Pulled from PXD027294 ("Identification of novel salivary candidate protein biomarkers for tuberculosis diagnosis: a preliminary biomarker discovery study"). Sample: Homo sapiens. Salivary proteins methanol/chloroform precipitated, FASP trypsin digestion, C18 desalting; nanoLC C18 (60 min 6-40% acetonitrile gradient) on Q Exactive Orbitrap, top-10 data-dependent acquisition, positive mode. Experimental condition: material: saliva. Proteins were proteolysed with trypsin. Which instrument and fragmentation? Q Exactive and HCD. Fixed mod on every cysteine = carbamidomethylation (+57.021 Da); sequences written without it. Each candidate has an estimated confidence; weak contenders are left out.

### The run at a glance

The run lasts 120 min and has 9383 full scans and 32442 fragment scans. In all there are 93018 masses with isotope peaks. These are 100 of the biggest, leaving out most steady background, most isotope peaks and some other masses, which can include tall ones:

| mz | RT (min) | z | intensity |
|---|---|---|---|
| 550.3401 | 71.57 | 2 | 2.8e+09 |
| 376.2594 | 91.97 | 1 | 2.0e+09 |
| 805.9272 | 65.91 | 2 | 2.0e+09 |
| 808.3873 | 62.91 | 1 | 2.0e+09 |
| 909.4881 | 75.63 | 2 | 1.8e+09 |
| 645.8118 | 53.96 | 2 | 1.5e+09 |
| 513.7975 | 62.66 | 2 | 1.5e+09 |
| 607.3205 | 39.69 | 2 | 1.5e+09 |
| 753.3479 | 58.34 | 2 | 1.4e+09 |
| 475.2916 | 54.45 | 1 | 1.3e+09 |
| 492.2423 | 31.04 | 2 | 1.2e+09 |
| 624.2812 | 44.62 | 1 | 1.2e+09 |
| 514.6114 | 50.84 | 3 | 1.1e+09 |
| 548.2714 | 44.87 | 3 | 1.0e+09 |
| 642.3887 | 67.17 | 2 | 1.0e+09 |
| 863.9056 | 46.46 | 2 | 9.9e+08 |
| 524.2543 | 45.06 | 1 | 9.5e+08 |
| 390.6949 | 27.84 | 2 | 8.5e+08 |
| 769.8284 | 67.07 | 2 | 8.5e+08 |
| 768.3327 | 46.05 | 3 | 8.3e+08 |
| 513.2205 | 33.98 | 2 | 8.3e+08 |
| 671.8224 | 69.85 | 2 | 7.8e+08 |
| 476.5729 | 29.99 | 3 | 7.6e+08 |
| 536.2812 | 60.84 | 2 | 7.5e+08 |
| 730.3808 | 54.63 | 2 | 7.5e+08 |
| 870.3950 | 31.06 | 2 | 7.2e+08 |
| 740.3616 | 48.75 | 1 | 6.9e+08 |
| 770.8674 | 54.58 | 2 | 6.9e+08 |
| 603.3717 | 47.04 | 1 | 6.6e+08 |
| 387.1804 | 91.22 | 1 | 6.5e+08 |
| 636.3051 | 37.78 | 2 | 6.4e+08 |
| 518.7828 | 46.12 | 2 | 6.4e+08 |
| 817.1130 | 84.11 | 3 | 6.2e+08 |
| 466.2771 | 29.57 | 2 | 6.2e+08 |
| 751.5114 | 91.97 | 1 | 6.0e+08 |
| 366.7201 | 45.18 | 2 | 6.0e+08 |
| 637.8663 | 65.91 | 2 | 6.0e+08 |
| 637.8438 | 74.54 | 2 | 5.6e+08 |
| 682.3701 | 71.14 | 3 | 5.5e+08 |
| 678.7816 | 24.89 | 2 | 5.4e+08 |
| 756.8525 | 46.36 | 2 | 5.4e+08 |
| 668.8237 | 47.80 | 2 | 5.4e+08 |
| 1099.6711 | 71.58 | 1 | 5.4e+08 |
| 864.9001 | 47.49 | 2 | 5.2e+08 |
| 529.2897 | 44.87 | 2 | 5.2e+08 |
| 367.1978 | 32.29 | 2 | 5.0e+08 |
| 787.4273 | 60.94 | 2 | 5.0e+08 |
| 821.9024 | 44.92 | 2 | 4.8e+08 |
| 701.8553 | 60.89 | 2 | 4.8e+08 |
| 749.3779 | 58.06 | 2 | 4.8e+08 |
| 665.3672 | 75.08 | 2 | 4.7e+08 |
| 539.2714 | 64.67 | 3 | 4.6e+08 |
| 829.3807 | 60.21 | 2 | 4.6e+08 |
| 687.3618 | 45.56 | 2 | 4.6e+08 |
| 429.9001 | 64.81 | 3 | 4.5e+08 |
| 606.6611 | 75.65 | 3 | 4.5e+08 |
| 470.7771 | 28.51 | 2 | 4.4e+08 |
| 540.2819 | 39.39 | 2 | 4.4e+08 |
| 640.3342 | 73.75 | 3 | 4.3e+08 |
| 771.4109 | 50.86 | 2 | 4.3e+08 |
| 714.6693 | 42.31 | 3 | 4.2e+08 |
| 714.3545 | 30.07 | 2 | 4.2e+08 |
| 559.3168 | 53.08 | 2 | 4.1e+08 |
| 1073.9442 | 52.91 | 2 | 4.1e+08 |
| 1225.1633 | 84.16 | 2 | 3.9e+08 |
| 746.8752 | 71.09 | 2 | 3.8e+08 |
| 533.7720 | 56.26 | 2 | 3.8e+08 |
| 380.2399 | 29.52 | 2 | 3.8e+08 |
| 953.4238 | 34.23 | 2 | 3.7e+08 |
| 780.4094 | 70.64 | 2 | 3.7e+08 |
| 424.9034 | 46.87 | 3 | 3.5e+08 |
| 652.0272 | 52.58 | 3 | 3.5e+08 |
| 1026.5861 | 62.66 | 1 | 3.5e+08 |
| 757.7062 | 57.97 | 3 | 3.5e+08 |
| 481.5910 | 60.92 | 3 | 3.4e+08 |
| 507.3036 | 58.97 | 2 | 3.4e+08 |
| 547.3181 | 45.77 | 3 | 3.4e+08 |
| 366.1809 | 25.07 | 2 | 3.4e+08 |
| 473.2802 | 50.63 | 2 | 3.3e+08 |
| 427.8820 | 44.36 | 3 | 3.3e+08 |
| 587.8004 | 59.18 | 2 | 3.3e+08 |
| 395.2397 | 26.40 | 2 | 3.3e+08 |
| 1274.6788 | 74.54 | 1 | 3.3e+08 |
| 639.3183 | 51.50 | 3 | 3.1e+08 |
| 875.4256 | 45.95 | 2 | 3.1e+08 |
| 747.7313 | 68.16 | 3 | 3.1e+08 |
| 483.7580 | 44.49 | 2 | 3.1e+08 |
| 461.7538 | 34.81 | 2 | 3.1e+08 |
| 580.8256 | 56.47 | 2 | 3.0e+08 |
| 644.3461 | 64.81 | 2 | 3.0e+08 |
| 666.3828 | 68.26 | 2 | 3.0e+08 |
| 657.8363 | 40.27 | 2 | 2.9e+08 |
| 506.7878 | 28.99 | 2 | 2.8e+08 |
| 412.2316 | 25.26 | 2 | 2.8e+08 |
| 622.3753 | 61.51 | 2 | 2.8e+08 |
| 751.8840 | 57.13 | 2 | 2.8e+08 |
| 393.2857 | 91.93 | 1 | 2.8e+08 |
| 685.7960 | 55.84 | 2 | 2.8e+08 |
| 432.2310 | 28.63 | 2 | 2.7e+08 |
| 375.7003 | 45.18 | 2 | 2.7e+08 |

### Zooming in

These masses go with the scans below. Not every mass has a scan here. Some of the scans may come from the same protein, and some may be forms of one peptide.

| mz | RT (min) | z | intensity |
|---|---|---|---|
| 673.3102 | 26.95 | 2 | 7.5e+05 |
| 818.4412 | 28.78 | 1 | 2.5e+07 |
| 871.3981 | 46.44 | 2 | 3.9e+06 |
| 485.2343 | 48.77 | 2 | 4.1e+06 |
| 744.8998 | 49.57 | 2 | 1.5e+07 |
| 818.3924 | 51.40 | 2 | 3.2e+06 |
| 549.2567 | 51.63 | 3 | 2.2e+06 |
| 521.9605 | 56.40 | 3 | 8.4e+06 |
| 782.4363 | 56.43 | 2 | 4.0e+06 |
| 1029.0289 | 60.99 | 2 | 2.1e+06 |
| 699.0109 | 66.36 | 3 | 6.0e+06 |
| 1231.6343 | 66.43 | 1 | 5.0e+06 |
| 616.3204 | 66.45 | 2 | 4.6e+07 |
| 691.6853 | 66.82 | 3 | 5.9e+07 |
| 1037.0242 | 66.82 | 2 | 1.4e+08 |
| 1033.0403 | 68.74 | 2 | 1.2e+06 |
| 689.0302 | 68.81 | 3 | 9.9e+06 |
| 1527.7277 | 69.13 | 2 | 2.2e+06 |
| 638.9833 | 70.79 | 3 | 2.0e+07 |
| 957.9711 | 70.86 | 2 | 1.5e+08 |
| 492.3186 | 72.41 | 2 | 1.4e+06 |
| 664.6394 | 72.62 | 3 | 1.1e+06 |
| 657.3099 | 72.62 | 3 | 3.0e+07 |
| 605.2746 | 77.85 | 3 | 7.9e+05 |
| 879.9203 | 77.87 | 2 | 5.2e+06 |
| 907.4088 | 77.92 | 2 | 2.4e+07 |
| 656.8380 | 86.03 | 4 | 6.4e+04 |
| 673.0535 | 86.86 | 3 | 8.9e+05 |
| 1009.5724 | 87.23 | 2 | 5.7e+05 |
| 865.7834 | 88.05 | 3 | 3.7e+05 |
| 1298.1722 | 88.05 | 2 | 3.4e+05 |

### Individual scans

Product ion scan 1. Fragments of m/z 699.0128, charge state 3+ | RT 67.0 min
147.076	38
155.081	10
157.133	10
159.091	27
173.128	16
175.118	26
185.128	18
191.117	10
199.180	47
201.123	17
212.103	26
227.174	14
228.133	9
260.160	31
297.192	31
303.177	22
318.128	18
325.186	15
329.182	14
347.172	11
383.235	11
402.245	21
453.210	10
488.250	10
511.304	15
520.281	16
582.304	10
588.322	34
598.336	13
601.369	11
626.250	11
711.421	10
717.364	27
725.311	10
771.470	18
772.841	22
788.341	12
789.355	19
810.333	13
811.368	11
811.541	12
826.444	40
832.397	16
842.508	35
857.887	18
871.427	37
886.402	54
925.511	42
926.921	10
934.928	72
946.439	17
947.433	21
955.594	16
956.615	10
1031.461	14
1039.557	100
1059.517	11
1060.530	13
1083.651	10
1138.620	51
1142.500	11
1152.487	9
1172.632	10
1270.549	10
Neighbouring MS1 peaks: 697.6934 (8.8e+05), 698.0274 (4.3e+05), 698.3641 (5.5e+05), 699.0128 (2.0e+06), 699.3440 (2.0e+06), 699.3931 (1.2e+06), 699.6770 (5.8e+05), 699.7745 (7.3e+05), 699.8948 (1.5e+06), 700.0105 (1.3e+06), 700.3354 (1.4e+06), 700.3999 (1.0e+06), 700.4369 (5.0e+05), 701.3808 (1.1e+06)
Leading candidate: IIPGGIYNADLNDEWVQR with a sodium ion in place of a proton (+21.982 Da); the site is not settled [very likely, 90%]
Protein: Cystatin-SN (CST1, P01037)
Interpreted peaks: 175.118 -> y1+; 303.177 -> y2+; 402.245 -> y3+; 588.322 -> y4+; 717.364 -> y5+; 832.397 -> y6+; 946.439 -> y7+; 1059.517 -> y8+; 772.841 -> y12++; 857.887 -> y14++; 886.402 -> y15++; 934.928 -> y16++; 227.174 -> b2+; 199.180 -> a2+; 212.103 -> internal PGG; 228.133 -> internal GGI; 325.186 -> internal IPGG; 488.250 -> internal PGGIY; 159.091 -> imm. W

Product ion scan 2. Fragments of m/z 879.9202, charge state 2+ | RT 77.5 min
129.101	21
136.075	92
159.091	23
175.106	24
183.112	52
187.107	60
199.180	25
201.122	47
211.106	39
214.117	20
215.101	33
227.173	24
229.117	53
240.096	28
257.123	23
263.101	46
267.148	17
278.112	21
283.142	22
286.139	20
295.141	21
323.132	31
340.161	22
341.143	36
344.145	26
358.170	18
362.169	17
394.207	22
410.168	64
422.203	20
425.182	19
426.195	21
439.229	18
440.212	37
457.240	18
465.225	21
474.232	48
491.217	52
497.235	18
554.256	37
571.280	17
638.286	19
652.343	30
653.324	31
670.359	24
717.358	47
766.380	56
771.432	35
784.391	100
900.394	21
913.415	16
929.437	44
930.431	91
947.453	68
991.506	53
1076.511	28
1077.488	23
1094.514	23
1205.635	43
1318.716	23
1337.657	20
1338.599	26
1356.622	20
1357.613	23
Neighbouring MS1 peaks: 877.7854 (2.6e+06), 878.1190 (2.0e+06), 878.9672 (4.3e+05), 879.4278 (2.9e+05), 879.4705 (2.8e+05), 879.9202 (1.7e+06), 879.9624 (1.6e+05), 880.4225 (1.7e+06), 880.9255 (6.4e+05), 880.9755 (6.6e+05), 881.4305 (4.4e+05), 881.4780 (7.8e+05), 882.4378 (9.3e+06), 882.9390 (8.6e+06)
Leading candidate: QQTVGGVNYFFDVEVG [near certain, 99%]
Protein: Cystatin-SN (CST1, P01037)
Interpreted peaks: 175.106 -> y2+; 257.123 -> b2+; 358.170 -> b3+; 457.240 -> b4+; 571.280 -> b6+; 670.359 -> b7+; 784.391 -> b8+; 947.453 -> b9+; 1094.514 -> b10+; 1356.622 -> b12+; 286.139 -> y3-H2O+; 240.096 -> b2-NH3+; 340.161 -> b3-H2O+; 341.143 -> b3-NH3+; 439.229 -> b4-H2O+; 440.212 -> b4-NH3+; 497.235 -> b5-NH3+; 554.256 -> b6-NH3+; 652.343 -> b7-H2O+; 653.324 -> b7-NH3+; 766.380 -> b8-H2O+; 929.437 -> b9-H2O+; 930.431 -> b9-NH3+; 1076.511 -> b10-H2O+; 1077.488 -> b10-NH3+; 1338.599 -> b12-H2O+; 183.112 -> internal TV-H2O; 187.107 -> internal DV-CO; 201.122 -> internal TV; 211.106 -> internal VE-H2O; 214.117 -> internal VN; 215.101 -> internal DV; 229.117 -> internal VE; 263.101 -> internal FD; 267.148 -> internal FF-CO; 278.112 -> internal NY; 295.141 -> internal FF; 344.145 -> internal DVE; 362.169 -> internal FDV; 410.168 -> internal FFD; 425.182 -> internal NYF; 136.075 -> imm. Y

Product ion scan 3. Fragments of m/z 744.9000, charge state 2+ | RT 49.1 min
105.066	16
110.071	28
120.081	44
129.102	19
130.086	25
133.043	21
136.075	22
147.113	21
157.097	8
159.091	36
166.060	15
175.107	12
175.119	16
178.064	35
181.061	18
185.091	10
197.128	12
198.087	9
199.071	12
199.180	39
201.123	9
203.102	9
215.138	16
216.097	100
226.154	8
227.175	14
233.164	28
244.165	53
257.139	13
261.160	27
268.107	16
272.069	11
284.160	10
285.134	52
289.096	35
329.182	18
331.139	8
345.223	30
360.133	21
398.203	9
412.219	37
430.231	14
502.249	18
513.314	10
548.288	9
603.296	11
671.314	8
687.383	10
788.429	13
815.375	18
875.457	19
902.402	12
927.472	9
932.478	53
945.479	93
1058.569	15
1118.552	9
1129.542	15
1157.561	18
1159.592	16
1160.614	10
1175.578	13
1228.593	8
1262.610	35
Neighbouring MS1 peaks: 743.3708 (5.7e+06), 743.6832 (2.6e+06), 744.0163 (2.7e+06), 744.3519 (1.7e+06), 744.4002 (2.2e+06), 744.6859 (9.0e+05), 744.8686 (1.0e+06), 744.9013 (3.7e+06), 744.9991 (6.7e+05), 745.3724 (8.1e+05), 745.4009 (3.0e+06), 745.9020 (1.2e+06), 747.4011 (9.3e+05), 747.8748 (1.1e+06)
Leading candidate: LISGWGSTSSPQLR [very likely, 90%]
Protein: Kallikrein-11 (KLK11, Q9UBX7)
Interpreted peaks: 175.119 -> y1+; 513.314 -> y4+; 687.383 -> y6+; 788.429 -> y7+; 875.457 -> y8+; 932.478 -> y9+; 1118.552 -> y10+; 1175.578 -> y11+; 1262.610 -> y12+; 227.175 -> b2+; 1157.561 -> y11-H2O+; 199.180 -> a2+; 331.139 -> internal SGW; 159.091 -> imm. W

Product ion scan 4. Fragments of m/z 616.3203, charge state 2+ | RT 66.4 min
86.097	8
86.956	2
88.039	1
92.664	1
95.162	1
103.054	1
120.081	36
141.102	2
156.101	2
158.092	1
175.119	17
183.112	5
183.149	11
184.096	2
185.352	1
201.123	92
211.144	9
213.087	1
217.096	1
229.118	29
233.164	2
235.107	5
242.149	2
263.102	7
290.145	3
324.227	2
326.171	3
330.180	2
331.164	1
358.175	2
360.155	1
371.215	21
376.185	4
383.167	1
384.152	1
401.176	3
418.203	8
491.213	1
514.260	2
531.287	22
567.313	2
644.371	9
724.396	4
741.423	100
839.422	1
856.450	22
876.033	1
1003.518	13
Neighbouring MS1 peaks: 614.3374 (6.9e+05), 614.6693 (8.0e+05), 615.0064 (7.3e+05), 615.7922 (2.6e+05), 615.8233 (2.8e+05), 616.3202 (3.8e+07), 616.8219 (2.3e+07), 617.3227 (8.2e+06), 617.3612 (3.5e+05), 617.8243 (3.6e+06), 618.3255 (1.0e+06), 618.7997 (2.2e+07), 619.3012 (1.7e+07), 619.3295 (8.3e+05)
Leading candidate: DLFDPVIQER [very likely, 85%]; else DLFDPIVQER [long shot, 10%]
Protein: Creatine kinase U-type, mitochondrial (CKMT1A, P12532)
Interpreted peaks (first sequence): 175.119 -> y1+; 644.371 -> y5+; 741.423 -> y6+; 371.215 -> y6++; 856.450 -> y7+; 1003.518 -> y8+; 229.118 -> b2+; 376.185 -> b3+; 491.213 -> b4+; 158.092 -> y1-NH3+; 724.396 -> y6-NH3+; 839.422 -> y7-NH3+; 358.175 -> b3-H2O+; 88.039 -> a1+; 201.123 -> a2+; 213.087 -> internal DP; 235.107 -> internal FD-CO; 242.149 -> internal IQ; 263.102 -> internal FD; 360.155 -> internal FDP; 567.313 -> internal PVIQE; 86.097 -> imm. L/I; 120.081 -> imm. F

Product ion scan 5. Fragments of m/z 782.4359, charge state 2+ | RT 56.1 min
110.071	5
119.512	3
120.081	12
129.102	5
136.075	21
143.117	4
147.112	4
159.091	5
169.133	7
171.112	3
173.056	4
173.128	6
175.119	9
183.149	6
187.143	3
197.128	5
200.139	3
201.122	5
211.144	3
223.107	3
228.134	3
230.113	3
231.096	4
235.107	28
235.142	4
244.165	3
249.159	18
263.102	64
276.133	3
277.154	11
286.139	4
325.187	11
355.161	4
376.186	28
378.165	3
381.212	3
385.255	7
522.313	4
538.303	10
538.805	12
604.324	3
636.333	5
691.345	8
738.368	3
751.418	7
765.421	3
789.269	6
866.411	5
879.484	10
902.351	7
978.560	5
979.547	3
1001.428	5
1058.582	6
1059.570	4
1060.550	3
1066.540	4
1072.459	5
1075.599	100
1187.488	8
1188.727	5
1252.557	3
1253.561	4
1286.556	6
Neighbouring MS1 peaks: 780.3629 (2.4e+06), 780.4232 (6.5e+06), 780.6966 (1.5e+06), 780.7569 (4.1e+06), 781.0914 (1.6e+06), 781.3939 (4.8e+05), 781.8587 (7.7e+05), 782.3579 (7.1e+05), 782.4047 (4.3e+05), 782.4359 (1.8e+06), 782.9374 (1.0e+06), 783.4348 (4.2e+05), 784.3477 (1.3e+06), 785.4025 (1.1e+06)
Leading candidate: DFLIPVQTQHPIR [near certain, 99%]
Protein: Glucose-6-phosphate isomerase (GPI, P06744)
Interpreted peaks: 175.119 -> y1+; 385.255 -> y3+; 522.313 -> y4+; 751.418 -> y6+; 879.484 -> y7+; 1075.599 -> y9+; 538.303 -> y9++; 263.102 -> b2+; 376.186 -> b3+; 1058.582 -> y9-NH3+; 235.107 -> a2+; 169.133 -> internal PV-CO; 183.149 -> internal IP-CO; 197.128 -> internal PV; 200.139 -> internal VQ-CO; 211.144 -> internal IP; 228.134 -> internal VQ; 230.113 -> internal QT; 325.187 -> internal PVQ; 110.071 -> imm. H; 120.081 -> imm. F; 538.805 -> y9++ M+1

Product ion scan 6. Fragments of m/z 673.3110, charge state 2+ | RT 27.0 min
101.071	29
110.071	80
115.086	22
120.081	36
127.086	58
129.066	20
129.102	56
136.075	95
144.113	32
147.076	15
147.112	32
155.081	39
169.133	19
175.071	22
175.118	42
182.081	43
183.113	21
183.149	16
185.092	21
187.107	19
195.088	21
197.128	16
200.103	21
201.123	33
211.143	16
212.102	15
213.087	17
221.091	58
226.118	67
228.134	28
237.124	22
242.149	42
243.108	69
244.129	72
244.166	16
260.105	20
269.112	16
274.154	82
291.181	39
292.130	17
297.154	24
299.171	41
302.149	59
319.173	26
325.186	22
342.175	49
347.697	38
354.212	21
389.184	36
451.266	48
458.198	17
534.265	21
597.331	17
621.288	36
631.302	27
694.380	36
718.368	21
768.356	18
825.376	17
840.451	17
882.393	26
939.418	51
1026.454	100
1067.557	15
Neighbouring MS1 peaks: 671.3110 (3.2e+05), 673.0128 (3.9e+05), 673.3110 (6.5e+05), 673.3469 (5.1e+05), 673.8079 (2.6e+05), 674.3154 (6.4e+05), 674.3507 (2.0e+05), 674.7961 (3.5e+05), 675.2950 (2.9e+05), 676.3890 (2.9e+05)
Leading candidate: YGVSGGGFSSASNR [near certain, 99%]
Protein: Keratin, type II cytoskeletal 3 (KRT3, P12035) (or a close relative), a common contaminant
Interpreted peaks: 175.118 -> y1+; 534.265 -> y5+; 621.288 -> y6+; 768.356 -> y7+; 825.376 -> y8+; 882.393 -> y9+; 939.418 -> y10+; 1026.454 -> y11+; 221.091 -> b2+; 302.149 -> b3-H2O+; 389.184 -> b4-H2O+; 226.118 -> internal GVS-H2O; 244.129 -> internal GVS; 120.081 -> imm. F; 136.075 -> imm. Y

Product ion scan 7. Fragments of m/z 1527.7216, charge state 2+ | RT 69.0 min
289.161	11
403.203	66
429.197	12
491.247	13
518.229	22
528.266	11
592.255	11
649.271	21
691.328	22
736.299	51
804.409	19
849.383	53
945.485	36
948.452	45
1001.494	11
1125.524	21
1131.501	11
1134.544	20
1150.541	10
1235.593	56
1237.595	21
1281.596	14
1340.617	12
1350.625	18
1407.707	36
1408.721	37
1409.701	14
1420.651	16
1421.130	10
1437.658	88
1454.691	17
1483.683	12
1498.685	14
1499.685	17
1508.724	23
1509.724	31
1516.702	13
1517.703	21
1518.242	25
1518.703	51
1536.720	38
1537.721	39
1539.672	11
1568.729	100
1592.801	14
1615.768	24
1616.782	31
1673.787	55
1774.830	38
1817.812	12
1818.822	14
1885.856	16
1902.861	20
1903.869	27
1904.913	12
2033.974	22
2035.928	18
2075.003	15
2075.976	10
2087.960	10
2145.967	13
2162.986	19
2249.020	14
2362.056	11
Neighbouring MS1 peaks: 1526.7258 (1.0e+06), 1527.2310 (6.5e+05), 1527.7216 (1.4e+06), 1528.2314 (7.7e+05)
Leading candidate: TLYDAELSQMQSHISDTSVVLSMDNNR [very likely, 90%]
Protein: Keratin, type II cytoskeletal 3 (KRT3, P12035) (or a close relative), a common contaminant
Interpreted peaks: 289.161 -> y2+; 403.203 -> y3+; 518.229 -> y4+; 649.271 -> y5+; 736.299 -> y6+; 849.383 -> y7+; 948.452 -> y8+; 1134.544 -> y10+; 1235.593 -> y11+; 1350.625 -> y12+; 1437.658 -> y13+; 1774.830 -> y16+; 2249.020 -> y20+; 1281.596 -> y23++; 1420.651 -> y25++; 1885.856 -> y17-NH3+; 1518.703 -> prec-H2O++; 429.197 -> internal DAEL

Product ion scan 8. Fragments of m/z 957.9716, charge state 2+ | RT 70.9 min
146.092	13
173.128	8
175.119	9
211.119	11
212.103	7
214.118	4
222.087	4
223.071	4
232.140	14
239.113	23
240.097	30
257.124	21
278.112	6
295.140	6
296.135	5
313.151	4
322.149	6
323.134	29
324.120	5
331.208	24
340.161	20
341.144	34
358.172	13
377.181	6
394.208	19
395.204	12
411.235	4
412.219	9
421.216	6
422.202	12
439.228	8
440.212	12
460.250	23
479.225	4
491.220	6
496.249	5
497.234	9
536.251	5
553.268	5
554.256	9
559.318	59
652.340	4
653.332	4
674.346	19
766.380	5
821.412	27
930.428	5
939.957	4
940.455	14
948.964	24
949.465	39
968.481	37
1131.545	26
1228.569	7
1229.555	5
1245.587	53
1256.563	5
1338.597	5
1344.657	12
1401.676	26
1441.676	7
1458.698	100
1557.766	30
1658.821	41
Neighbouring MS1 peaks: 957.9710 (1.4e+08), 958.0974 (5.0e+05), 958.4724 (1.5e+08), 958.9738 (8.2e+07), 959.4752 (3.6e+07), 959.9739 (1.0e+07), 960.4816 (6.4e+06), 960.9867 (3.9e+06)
Against scan 2, this peptide measures about 156.10 Da heavier. Shared peaks include that scan's b2+ and b3+. Moved by the same mass: that scan's y2+ to 331.208 (y3+ here).
Leading candidate: QQTVGGVNYFFDVEVGR [near certain, 99%]
Protein: Cystatin-SN (CST1, P01037)
Interpreted peaks: 175.119 -> y1+; 232.140 -> y2+; 331.208 -> y3+; 460.250 -> y4+; 559.318 -> y5+; 674.346 -> y6+; 821.412 -> y7+; 968.481 -> y8+; 1131.545 -> y9+; 1245.587 -> y10+; 1344.657 -> y11+; 1401.676 -> y12+; 1458.698 -> y13+; 1557.766 -> y14+; 1658.821 -> y15+; 257.124 -> b2+; 358.172 -> b3+; 1228.569 -> y10-NH3+; 1441.676 -> y13-NH3+; 239.113 -> b2-H2O+; 240.097 -> b2-NH3+; 340.161 -> b3-H2O+; 341.144 -> b3-NH3+; 439.228 -> b4-H2O+; 440.212 -> b4-NH3+; 496.249 -> b5-H2O+; 497.234 -> b5-NH3+; 553.268 -> b6-H2O+; 554.256 -> b6-NH3+; 652.340 -> b7-H2O+; 766.380 -> b8-H2O+; 930.428 -> b9-NH3+; 1338.597 -> b12-H2O+; 948.964 -> prec-H2O++; 214.118 -> internal VN; 278.112 -> internal NY; 377.181 -> internal VNY; 949.465 -> prec-H2O++ M+1

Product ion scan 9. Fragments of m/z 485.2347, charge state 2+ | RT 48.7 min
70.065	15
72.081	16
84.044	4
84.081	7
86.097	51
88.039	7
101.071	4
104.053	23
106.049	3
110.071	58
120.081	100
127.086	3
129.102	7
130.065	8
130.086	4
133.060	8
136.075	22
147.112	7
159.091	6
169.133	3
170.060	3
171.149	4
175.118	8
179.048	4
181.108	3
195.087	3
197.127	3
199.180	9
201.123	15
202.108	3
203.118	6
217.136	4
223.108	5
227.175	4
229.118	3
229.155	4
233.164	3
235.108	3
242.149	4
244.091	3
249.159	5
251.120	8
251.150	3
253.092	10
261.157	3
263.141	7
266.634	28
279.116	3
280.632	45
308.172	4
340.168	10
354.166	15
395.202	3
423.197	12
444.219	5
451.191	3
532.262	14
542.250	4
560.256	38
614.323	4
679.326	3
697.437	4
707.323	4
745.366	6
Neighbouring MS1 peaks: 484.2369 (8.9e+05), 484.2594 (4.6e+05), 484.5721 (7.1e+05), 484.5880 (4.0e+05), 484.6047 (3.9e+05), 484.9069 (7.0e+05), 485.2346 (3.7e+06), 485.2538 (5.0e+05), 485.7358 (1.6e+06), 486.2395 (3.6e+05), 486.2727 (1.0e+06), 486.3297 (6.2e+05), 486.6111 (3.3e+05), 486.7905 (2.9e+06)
Leading candidate: HDLGHFML [likely, 70%]; else another sequence or form [long shot, 30%]
Protein: Flavin reductase (NADPH) (BLVRB, P30043), if the peptide is right
Interpreted peaks: 263.141 -> y2+; 253.092 -> b2+; 423.197 -> b4+; 560.256 -> b5+; 280.632 -> b5++; 707.323 -> b6+; 354.166 -> b6++; 542.250 -> b5-H2O+; 395.202 -> a4+; 532.262 -> a5+; 679.326 -> a6+; 195.087 -> internal GH; 201.123 -> internal DL-CO; 229.118 -> internal DL; 251.120 -> internal FM-CO; 279.116 -> internal FM; 308.172 -> internal LGH; 86.097 -> imm. L/I; 88.039 -> imm. D; 104.053 -> imm. M; 110.071 -> imm. H; 120.081 -> imm. F

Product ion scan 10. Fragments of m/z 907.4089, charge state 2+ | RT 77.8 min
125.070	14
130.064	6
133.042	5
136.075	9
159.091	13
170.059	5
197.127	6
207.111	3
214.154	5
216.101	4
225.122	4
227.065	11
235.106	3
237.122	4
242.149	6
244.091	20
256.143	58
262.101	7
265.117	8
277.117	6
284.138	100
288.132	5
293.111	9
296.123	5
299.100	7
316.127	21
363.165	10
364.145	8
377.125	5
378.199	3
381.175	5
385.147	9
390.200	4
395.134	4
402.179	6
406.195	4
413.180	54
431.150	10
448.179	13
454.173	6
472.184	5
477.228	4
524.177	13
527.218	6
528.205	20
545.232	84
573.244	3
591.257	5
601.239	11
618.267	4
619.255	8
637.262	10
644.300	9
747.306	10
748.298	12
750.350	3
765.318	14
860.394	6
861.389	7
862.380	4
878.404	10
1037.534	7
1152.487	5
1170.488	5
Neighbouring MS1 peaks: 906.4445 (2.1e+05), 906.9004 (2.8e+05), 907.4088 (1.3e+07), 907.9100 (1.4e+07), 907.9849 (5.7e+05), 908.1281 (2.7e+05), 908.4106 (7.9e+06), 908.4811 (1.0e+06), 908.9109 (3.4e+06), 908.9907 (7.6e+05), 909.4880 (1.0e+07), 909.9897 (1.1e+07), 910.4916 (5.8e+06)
Leading candidate: QLCSFEIYEVPWEN [near certain, 99%]
Protein: Cystatin-SN (CST1, P01037)
Interpreted peaks: 262.101 -> y2+; 448.179 -> y3+; 545.232 -> y4+; 644.300 -> y5+; 242.149 -> b2+; 402.179 -> b3+; 765.318 -> b6+; 878.404 -> b7+; 244.091 -> y2-H2O+; 431.150 -> y3-NH3+; 527.218 -> y4-H2O+; 528.205 -> y4-NH3+; 225.122 -> b2-NH3+; 472.184 -> b4-NH3+; 618.267 -> b5-H2O+; 619.255 -> b5-NH3+; 747.306 -> b6-H2O+; 748.298 -> b6-NH3+; 860.394 -> b7-H2O+; 1152.487 -> b9-H2O+; 214.154 -> a2+; 197.127 -> internal VP; 207.111 -> internal SF-CO; 235.106 -> internal SF; 256.143 -> internal PW-CO; 265.117 -> internal YE-CO; 277.117 -> internal FE; 284.138 -> internal PW; 288.132 -> internal WE-CO; 293.111 -> internal YE; 316.127 -> internal WE; 364.145 -> internal SFE; 377.125 -> internal CSF-H2O; 390.200 -> internal FEI; 395.134 -> internal CSF; 406.195 -> internal EIY; 413.180 -> internal PWE; 477.228 -> internal SFEI; 524.177 -> internal CSFE; 133.042 -> imm. C(cam); 136.075 -> imm. Y; 159.091 -> imm. W

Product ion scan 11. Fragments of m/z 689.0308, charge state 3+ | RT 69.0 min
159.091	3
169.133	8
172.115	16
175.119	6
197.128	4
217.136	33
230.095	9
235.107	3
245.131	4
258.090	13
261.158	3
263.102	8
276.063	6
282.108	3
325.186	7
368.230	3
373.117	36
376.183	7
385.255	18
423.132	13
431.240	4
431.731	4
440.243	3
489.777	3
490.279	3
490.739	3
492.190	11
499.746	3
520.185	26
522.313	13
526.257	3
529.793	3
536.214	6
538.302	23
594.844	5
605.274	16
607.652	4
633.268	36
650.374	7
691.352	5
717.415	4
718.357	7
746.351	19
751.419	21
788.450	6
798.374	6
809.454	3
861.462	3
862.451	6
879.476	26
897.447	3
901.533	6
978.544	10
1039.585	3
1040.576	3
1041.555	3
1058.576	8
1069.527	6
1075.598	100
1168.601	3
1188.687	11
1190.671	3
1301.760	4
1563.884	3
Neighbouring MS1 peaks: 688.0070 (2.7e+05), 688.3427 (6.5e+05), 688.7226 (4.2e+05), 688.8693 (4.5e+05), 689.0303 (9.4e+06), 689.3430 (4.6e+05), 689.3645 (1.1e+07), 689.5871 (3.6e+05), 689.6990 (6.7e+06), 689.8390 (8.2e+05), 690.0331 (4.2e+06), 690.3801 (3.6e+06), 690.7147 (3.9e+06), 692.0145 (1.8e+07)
Against scan 5, this peptide measures about 501.21 Da heavier. Shared peaks include scan 5's y1+, y3+, y4+, y6+, y7+, y9+ and y9++.
Leading candidate: MIPCDFLIPVQTQHPIR [near certain, 99%]
Protein: Glucose-6-phosphate isomerase (GPI, P06744)
Interpreted peaks: 175.119 -> y1+; 385.255 -> y3+; 522.313 -> y4+; 650.374 -> y5+; 751.419 -> y6+; 879.476 -> y7+; 440.243 -> y7++; 978.544 -> y8+; 489.777 -> y8++; 1075.598 -> y9+; 538.302 -> y9++; 1188.687 -> y10+; 594.844 -> y10++; 1301.760 -> y11+; 862.451 -> y14++; 607.652 -> y15+++; 245.131 -> b2+; 368.230 -> y3-NH3+; 861.462 -> y7-H2O+; 431.240 -> y7-H2O++; 431.731 -> y7-NH3++; 1058.576 -> y9-NH3+; 529.793 -> y9-NH3++; 1069.527 -> b9-H2O+; 217.136 -> a2+; 169.133 -> internal PV-CO; 197.128 -> internal PV; 230.095 -> internal PC-CO; 235.107 -> internal DF-CO; 258.090 -> internal PC; 261.158 -> internal FL; 263.102 -> internal DF; 276.063 -> internal CD; 325.186 -> internal PVQ; 373.117 -> internal PCD; 376.183 -> internal DFL; 423.132 -> internal CDF; 520.185 -> internal PCDF; 536.214 -> internal CDFL; 633.268 -> internal PCDFL; 691.352 -> internal PVQTQH; 746.351 -> internal PCDFLI

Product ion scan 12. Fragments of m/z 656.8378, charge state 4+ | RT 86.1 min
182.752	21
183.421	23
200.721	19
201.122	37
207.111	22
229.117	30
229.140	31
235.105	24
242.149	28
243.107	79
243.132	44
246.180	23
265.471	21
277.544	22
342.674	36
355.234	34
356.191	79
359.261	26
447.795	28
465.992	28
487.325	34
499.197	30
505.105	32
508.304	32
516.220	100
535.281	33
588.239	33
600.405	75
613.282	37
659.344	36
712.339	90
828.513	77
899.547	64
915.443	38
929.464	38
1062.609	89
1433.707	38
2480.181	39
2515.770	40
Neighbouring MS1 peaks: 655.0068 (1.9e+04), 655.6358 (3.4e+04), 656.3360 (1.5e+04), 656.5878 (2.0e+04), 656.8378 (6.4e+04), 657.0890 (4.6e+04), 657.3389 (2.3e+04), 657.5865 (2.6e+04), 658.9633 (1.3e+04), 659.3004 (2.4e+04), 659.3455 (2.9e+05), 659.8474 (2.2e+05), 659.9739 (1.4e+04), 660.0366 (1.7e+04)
Leading candidate: NQLCPVIEASFNGMYADLLQLVK as its M+1 isotope [very likely, 95%]; else NQLCPVIEASFN[Deamidated]GMYADLLQLVK [long shot, 5%]
Protein: BPI fold-containing family B member 1 (BPIFB1, Q8TDL5)
Interpreted peaks (first sequence): 246.180 -> y2+; 359.261 -> y3+; 487.325 -> y4+; 600.405 -> y5+; 828.513 -> y7+; 899.547 -> y8+; 1062.609 -> y9+; 243.107 -> b2+; 356.191 -> b3+; 516.220 -> b4+; 712.339 -> b6+; 499.197 -> b4-NH3+; 201.122 -> internal DL-CO; 207.111 -> internal SF-CO; 229.117 -> internal DL; 235.105 -> internal SF; 242.149 -> internal QL; 243.132 -> internal IE; 355.234 -> internal LLQ

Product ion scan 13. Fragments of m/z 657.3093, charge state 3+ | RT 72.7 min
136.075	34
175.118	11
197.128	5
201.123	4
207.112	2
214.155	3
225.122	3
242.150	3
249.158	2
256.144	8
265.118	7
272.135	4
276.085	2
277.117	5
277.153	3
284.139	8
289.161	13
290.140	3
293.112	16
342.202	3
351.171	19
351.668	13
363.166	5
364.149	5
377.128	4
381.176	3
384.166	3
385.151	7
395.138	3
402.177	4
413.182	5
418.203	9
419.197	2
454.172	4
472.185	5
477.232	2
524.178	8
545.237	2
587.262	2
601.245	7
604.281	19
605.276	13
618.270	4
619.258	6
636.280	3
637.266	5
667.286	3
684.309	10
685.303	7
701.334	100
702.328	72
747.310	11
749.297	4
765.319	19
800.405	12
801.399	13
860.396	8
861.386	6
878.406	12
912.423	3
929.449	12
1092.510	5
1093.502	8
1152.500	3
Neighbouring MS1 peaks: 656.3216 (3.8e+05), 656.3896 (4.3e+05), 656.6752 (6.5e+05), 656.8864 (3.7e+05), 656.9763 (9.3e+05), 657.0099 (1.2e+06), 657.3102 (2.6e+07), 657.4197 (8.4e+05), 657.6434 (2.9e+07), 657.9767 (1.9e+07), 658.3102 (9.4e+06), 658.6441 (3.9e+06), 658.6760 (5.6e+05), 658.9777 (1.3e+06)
Compared with scan 10, this peptide measures about 156.10 Da heavier. The peaks in common include that scan's b2+, b3+, b6+ and b7+. Moved by the same mass: that scan's y2+ to 418.203 (y3+ here), y3+ to 604.281 (y4+ here), y4+ to 701.334 (y5+ here), y5+ to 800.405 (y6+ here).
Leading candidate: QLCSFEIYEVPWENR [near certain, 99%]
Protein: Cystatin-SN (CST1, P01037)
Interpreted peaks: 175.118 -> y1+; 289.161 -> y2+; 418.203 -> y3+; 604.281 -> y4+; 701.334 -> y5+; 351.171 -> y5++; 800.405 -> y6+; 929.449 -> y7+; 1092.510 -> y8+; 242.150 -> b2+; 402.177 -> b3+; 636.280 -> b5+; 765.319 -> b6+; 878.406 -> b7+; 272.135 -> y2-NH3+; 587.262 -> y4-NH3+; 684.309 -> y5-NH3+; 912.423 -> y7-NH3+; 225.122 -> b2-NH3+; 384.166 -> b3-H2O+; 385.151 -> b3-NH3+; 472.185 -> b4-NH3+; 618.270 -> b5-H2O+; 619.258 -> b5-NH3+; 747.310 -> b6-H2O+; 860.396 -> b7-H2O+; 861.386 -> b7-NH3+; 1152.500 -> b9-H2O+; 214.155 -> a2+; 197.128 -> internal VP; 249.158 -> internal IY-CO; 256.144 -> internal PW-CO; 265.118 -> internal YE-CO; 277.117 -> internal FE; 277.153 -> internal IY; 284.139 -> internal PW; 293.112 -> internal YE; 364.149 -> internal SFE; 377.128 -> internal CSF-H2O; 395.138 -> internal CSF; 413.182 -> internal PWE; 477.232 -> internal SFEI; 524.178 -> internal CSFE; 136.075 -> imm. Y

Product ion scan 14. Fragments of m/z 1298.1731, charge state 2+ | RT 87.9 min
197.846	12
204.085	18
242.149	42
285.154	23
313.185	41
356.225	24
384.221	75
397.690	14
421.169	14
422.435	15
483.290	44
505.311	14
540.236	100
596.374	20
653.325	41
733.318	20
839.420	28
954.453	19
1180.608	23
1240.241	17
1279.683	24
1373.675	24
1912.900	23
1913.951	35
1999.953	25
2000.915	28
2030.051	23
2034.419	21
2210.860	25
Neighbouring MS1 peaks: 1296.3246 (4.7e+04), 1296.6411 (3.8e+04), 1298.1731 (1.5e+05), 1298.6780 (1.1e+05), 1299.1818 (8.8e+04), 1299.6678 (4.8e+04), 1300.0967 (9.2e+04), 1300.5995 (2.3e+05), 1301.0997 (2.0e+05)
Leading candidate: AAVAAVLSPEEFMVLLDSVLPESAH [near certain, 99%]
Protein: BPI fold-containing family B member 1 (BPIFB1, Q8TDL5)
Interpreted peaks: 540.236 -> y5+; 653.325 -> y6+; 839.420 -> y8+; 954.453 -> y9+; 1180.608 -> y11+; 1279.683 -> y12+; 1999.953 -> y18+; 242.149 -> b3+; 313.185 -> b4+; 384.221 -> b5+; 483.290 -> b6+; 596.374 -> b7+; 356.225 -> a5+; 733.318 -> internal PEEFMV

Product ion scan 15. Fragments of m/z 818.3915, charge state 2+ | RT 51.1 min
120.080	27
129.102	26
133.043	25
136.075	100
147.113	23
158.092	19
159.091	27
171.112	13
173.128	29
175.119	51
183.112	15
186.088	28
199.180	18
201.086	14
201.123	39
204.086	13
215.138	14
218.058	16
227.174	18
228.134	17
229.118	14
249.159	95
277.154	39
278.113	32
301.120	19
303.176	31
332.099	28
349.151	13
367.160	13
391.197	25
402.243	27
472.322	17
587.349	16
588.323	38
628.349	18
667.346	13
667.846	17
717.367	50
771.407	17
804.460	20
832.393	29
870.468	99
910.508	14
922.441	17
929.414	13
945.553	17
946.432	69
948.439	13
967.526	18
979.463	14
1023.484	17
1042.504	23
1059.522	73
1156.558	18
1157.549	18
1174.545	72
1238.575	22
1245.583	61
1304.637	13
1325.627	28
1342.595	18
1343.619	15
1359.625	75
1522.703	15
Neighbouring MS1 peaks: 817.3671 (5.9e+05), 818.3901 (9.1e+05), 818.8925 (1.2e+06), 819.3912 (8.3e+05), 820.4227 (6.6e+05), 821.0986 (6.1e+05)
Relative to scan 1, the neutral mass is about 459.25 Da lighter. The peaks in common include scan 1's y1+, y2+, y3+, y4+, y5+, y6+, y7+ and y8+.
Leading candidate: IYNADLNDEWVQR [near certain, 99%]
Protein: Cystatin-SN (CST1, P01037)
Interpreted peaks: 175.119 -> y1+; 303.176 -> y2+; 402.243 -> y3+; 588.323 -> y4+; 717.367 -> y5+; 832.393 -> y6+; 946.432 -> y7+; 1059.522 -> y8+; 1174.545 -> y9+; 1245.583 -> y10+; 1359.625 -> y11+; 277.154 -> b2+; 391.197 -> b3+; 158.092 -> y1-NH3+; 929.414 -> y7-NH3+; 1342.595 -> y11-NH3+; 249.159 -> a2+; 186.088 -> internal NA; 201.123 -> internal DL-CO; 228.134 -> internal LN; 229.118 -> internal DL; 278.113 -> internal YN; 349.151 -> internal YNA; 136.075 -> imm. Y; 159.091 -> imm. W

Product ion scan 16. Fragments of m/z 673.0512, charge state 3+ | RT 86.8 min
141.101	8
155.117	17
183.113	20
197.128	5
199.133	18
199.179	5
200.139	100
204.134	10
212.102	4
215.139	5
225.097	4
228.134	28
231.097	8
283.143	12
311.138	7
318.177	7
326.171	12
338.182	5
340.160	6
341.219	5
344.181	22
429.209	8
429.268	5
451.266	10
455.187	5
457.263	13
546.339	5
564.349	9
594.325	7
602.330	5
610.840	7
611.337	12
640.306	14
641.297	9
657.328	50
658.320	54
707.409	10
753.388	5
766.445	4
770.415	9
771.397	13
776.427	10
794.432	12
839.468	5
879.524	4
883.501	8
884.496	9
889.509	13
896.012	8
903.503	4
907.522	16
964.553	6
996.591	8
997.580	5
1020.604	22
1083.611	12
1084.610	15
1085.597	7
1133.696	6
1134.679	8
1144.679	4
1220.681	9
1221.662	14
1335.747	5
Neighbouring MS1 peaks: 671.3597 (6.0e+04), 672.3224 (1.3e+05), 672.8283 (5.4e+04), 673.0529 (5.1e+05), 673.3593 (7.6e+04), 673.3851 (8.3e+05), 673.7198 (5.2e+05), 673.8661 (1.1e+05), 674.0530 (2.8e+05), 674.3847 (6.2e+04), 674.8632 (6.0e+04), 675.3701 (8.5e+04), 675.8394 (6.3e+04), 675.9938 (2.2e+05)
Leading candidate: NIITEIIHSILLPNQNGK [near certain, 99%]
Protein: BPI fold-containing family B member 1 (BPIFB1, Q8TDL5)
Interpreted peaks: 204.134 -> y2+; 318.177 -> y3+; 657.328 -> y6+; 770.415 -> y7+; 883.501 -> y8+; 996.591 -> y9+; 1083.611 -> y10+; 1220.681 -> y11+; 610.840 -> y11++; 228.134 -> b2+; 341.219 -> b3+; 907.522 -> b16++; 429.209 -> y4-NH3+; 640.306 -> y6-NH3+; 753.388 -> y7-NH3+; 602.330 -> y11-NH3++; 200.139 -> a2+; 326.171 -> internal ITE-H2O; 338.182 -> internal IHS; 340.160 -> internal PNQ; 344.181 -> internal ITE; 451.266 -> internal IIHS; 457.263 -> internal IITE; 1084.610 -> y10+ M+1

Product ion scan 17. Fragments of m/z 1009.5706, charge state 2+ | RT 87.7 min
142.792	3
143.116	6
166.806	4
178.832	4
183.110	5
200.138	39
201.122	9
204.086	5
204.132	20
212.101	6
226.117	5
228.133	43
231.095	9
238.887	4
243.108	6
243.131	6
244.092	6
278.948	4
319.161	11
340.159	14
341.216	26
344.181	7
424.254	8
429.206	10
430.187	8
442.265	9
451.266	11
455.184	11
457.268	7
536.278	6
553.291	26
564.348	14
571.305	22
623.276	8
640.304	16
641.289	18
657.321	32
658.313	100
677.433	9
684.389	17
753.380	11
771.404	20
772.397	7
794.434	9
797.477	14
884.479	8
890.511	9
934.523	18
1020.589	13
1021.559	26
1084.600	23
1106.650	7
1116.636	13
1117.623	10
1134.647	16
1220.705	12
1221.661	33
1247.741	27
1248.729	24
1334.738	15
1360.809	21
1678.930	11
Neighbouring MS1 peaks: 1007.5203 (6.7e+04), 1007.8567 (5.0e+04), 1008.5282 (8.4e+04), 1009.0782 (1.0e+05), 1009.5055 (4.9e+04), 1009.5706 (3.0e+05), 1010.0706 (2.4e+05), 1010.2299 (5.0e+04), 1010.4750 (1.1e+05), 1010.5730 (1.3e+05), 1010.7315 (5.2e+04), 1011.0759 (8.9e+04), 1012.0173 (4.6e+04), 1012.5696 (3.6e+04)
Against scan 16, the neutral mass is about 0.99 Da heavier. The peaks in common include scan 16's b2+, b3+ and y2+. Shifted by that mass: scan 16's y6+ to 658.313, y7+ to 771.404, y8+ to 884.479, y10+ to 1084.600, y11+ to 1221.661.
Leading candidate: NIITEIIHSILLPNQN[Deamidated]GK [near certain, 98%]
Protein: BPI fold-containing family B member 1 (BPIFB1, Q8TDL5)
Interpreted peaks: 204.132 -> y2+; 319.161 -> y3+; 658.313 -> y6+; 771.404 -> y7+; 884.479 -> y8+; 1084.600 -> y10+; 1221.661 -> y11+; 1334.738 -> y12+; 228.133 -> b2+; 341.216 -> b3+; 442.265 -> b4+; 571.305 -> b5+; 684.389 -> b6+; 797.477 -> b7+; 934.523 -> b8+; 1021.559 -> b9+; 1134.647 -> b10+; 1247.741 -> b11+; 1360.809 -> b12+; 429.206 -> y4-H2O+; 430.187 -> y4-NH3+; 641.289 -> y6-NH3+; 424.254 -> b4-H2O+; 553.291 -> b5-H2O+; 1116.636 -> b10-H2O+; 1117.623 -> b10-NH3+; 200.138 -> a2+; 1106.650 -> a10+; 183.110 -> internal SI-H2O; 201.122 -> internal SI; 212.101 -> internal PN; 231.095 -> internal TE; 243.108 -> internal NQ; 243.131 -> internal EI; 244.092 -> internal QN[Deamidated]; 340.159 -> internal PNQ; 344.181 -> internal ITE; 451.266 -> internal IIHS; 455.184 -> internal PNQN[Deamidated]

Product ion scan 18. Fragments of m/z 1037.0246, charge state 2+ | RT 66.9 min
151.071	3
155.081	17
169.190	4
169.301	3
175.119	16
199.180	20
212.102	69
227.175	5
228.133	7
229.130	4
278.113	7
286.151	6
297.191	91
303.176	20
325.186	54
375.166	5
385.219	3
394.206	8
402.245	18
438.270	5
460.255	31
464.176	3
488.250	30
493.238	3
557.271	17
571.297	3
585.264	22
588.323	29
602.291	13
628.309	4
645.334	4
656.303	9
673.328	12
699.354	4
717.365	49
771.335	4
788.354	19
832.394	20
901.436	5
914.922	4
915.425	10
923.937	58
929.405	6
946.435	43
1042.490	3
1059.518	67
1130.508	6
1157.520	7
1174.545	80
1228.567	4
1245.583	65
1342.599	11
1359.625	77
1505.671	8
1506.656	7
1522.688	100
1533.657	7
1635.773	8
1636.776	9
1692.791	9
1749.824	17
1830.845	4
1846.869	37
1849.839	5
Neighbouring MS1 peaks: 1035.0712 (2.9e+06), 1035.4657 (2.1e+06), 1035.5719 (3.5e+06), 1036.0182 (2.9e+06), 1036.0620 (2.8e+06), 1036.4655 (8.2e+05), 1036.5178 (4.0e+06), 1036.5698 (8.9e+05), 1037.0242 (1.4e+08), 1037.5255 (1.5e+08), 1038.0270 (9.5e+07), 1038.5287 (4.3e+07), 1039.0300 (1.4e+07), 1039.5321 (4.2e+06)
Against scan 1, the neutral mass is about 21.98 Da lighter. The peaks in common include that scan's y1+, y2+, y3+, y4+, y5+, y6+, y7+ and y8+. Moved by the same mass, divided by the ion's charge: that scan's y16++ to 923.937.
Leading candidate: IIPGGIYNADLNDEWVQR [near certain, 99%]
Protein: Cystatin-SN (CST1, P01037)
Interpreted peaks: 175.119 -> y1+; 303.176 -> y2+; 402.245 -> y3+; 588.323 -> y4+; 717.365 -> y5+; 832.394 -> y6+; 946.435 -> y7+; 1059.518 -> y8+; 1174.545 -> y9+; 1245.583 -> y10+; 1359.625 -> y11+; 1522.688 -> y12+; 1635.773 -> y13+; 1692.791 -> y14+; 1749.824 -> y15+; 1846.869 -> y16+; 923.937 -> y16++; 227.175 -> b2+; 438.270 -> b5+; 286.151 -> y2-NH3+; 385.219 -> y3-NH3+; 571.297 -> y4-NH3+; 699.354 -> y5-H2O+; 929.405 -> y7-NH3+; 1042.490 -> y8-NH3+; 1157.520 -> y9-NH3+; 1228.567 -> y10-NH3+; 1342.599 -> y11-NH3+; 1505.671 -> y12-NH3+; 915.425 -> y16-NH3++; 199.180 -> a2+; 155.081 -> internal PG; 212.102 -> internal PGG; 228.133 -> internal LN; 278.113 -> internal YN; 325.186 -> internal IPGG; 464.176 -> internal YNAD; 488.250 -> internal PGGIY; 602.291 -> internal PGGIYN; 1636.776 -> y13+ M+1

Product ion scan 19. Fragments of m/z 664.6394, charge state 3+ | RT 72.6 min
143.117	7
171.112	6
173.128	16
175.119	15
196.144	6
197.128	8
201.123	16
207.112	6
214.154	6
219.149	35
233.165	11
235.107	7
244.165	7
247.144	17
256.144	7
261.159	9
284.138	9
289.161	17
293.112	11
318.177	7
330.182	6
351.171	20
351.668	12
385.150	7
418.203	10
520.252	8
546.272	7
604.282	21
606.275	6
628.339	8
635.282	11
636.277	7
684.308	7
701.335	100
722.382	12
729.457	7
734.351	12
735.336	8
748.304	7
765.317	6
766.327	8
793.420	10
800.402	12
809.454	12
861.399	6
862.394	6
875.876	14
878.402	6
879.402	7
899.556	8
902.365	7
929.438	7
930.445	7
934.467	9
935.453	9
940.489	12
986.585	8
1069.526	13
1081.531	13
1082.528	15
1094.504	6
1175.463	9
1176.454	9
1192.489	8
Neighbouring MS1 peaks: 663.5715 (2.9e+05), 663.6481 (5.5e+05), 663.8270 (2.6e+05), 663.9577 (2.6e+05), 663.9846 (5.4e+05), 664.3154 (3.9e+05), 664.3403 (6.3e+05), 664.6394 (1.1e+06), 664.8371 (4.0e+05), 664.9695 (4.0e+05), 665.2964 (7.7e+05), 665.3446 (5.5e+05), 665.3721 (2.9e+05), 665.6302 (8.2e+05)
Leading candidate: no confident match

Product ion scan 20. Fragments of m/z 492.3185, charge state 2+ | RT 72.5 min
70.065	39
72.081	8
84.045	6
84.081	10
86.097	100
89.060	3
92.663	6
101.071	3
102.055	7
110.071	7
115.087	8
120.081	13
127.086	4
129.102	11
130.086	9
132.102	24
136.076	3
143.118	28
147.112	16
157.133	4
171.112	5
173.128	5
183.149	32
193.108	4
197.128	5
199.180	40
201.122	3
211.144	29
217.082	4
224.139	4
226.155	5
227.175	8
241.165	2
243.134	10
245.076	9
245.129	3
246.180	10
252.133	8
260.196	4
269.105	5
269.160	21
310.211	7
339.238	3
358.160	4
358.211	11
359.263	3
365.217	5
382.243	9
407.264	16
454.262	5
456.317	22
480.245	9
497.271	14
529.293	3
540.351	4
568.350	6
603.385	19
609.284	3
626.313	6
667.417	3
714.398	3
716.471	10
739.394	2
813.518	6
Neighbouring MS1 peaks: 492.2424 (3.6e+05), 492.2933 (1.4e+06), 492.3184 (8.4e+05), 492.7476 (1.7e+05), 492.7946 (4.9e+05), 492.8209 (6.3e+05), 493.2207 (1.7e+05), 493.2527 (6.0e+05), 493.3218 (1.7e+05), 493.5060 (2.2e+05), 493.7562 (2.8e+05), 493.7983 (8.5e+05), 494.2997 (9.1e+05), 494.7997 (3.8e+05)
Leading candidate: GLPLFPLVK [near certain, 99%]
Protein: Insulin-degrading enzyme (IDE, P14735)
Interpreted peaks: 147.112 -> y1+; 246.180 -> y2+; 359.263 -> y3+; 456.317 -> y4+; 603.385 -> y5+; 716.471 -> y6+; 813.518 -> y7+; 407.264 -> y7++; 171.112 -> b2+; 129.102 -> y1-H2O+; 130.086 -> y1-NH3+; 143.118 -> a2+; 183.149 -> internal LP-CO; 211.144 -> internal LP; 245.129 -> internal FP; 310.211 -> internal PLV; 358.211 -> internal PLF; 568.350 -> internal PLFPL; 667.417 -> internal PLFPLV; 70.065 -> imm. P; 72.081 -> imm. V; 84.081 -> imm. K-NH3; 86.097 -> imm. L/I; 120.081 -> imm. F

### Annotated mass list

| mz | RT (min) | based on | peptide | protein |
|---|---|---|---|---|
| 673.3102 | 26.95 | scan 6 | YGVSGGGFSSASNR | KRT3 (or a close relative), a contaminant |
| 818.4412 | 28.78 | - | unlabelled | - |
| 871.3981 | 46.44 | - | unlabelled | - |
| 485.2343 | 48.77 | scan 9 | HDLGHFML (uncertain) | BLVRB, if the peptide is right |
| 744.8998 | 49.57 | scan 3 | LISGWGSTSSPQLR | KLK11 |
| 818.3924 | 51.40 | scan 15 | IYNADLNDEWVQR | CST1 |
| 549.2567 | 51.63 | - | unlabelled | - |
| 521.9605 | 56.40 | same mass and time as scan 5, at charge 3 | DFLIPVQTQHPIR | GPI |
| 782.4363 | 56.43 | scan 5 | DFLIPVQTQHPIR | GPI |
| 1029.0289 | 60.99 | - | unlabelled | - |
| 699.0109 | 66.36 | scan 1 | IIPGGIYNADLNDEWVQR plus a sodium ion in place of a proton (+21.982 Da), site not determined | CST1 |
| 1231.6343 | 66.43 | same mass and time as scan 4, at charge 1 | DLFDPVIQER | CKMT1A |
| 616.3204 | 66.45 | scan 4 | DLFDPVIQER | CKMT1A |
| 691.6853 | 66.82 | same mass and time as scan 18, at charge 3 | IIPGGIYNADLNDEWVQR | CST1 |
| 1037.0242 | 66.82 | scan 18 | IIPGGIYNADLNDEWVQR | CST1 |
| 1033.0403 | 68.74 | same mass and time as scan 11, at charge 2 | MIPCDFLIPVQTQHPIR | GPI |
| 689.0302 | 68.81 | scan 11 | MIPCDFLIPVQTQHPIR | GPI |
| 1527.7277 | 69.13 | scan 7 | TLYDAELSQMQSHISDTSVVLSMDNNR | KRT3 (or a close relative), a contaminant |
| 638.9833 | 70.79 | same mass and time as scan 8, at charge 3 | QQTVGGVNYFFDVEVGR | CST1 |
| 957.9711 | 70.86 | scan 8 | QQTVGGVNYFFDVEVGR | CST1 |
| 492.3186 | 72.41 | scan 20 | GLPLFPLVK | IDE |
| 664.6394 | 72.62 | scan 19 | unlabelled | - |
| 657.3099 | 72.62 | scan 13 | QLCSFEIYEVPWENR | CST1 |
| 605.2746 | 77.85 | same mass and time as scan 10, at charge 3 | QLCSFEIYEVPWEN | CST1 |
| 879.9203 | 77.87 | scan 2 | QQTVGGVNYFFDVEVG | CST1 |
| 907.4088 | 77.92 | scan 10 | QLCSFEIYEVPWEN | CST1 |
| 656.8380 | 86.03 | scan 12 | NQLCPVIEASFNGMYADLLQLVK as its M+1 isotope | BPIFB1 |
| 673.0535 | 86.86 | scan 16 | NIITEIIHSILLPNQNGK | BPIFB1 |
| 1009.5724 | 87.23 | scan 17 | NIITEIIHSILLPNQN[Deamidated]GK | BPIFB1 |
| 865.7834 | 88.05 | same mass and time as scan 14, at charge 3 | AAVAAVLSPEEFMVLLDSVLPESAH | BPIFB1 |
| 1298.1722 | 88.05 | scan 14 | AAVAAVLSPEEFMVLLDSVLPESAH | BPIFB1 |

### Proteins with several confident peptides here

- Scans 1, 2, 8, 10, 13, 15 and 18: 6 peptides of Cystatin-SN (CST1, P01037). These scans cover residues 29-46, 75-91 and 116-130 of its 141 residues.
- Scans 5 and 11: 2 peptides of Glucose-6-phosphate isomerase (GPI, P06744). These scans cover residues 401-417 of its 558 residues.
- Scans 6 and 7: 2 peptides of Keratin, type II cytoskeletal 3 (KRT3, P12035), a common contaminant. These scans cover residues 337-363 and 597-610 of its 628 residues.
- Scans 12, 14, 16 and 17: 3 peptides of BPI fold-containing family B member 1 (BPIFB1, Q8TDL5). These scans cover residues 198-220, 291-315 and 424-441 of its 484 residues.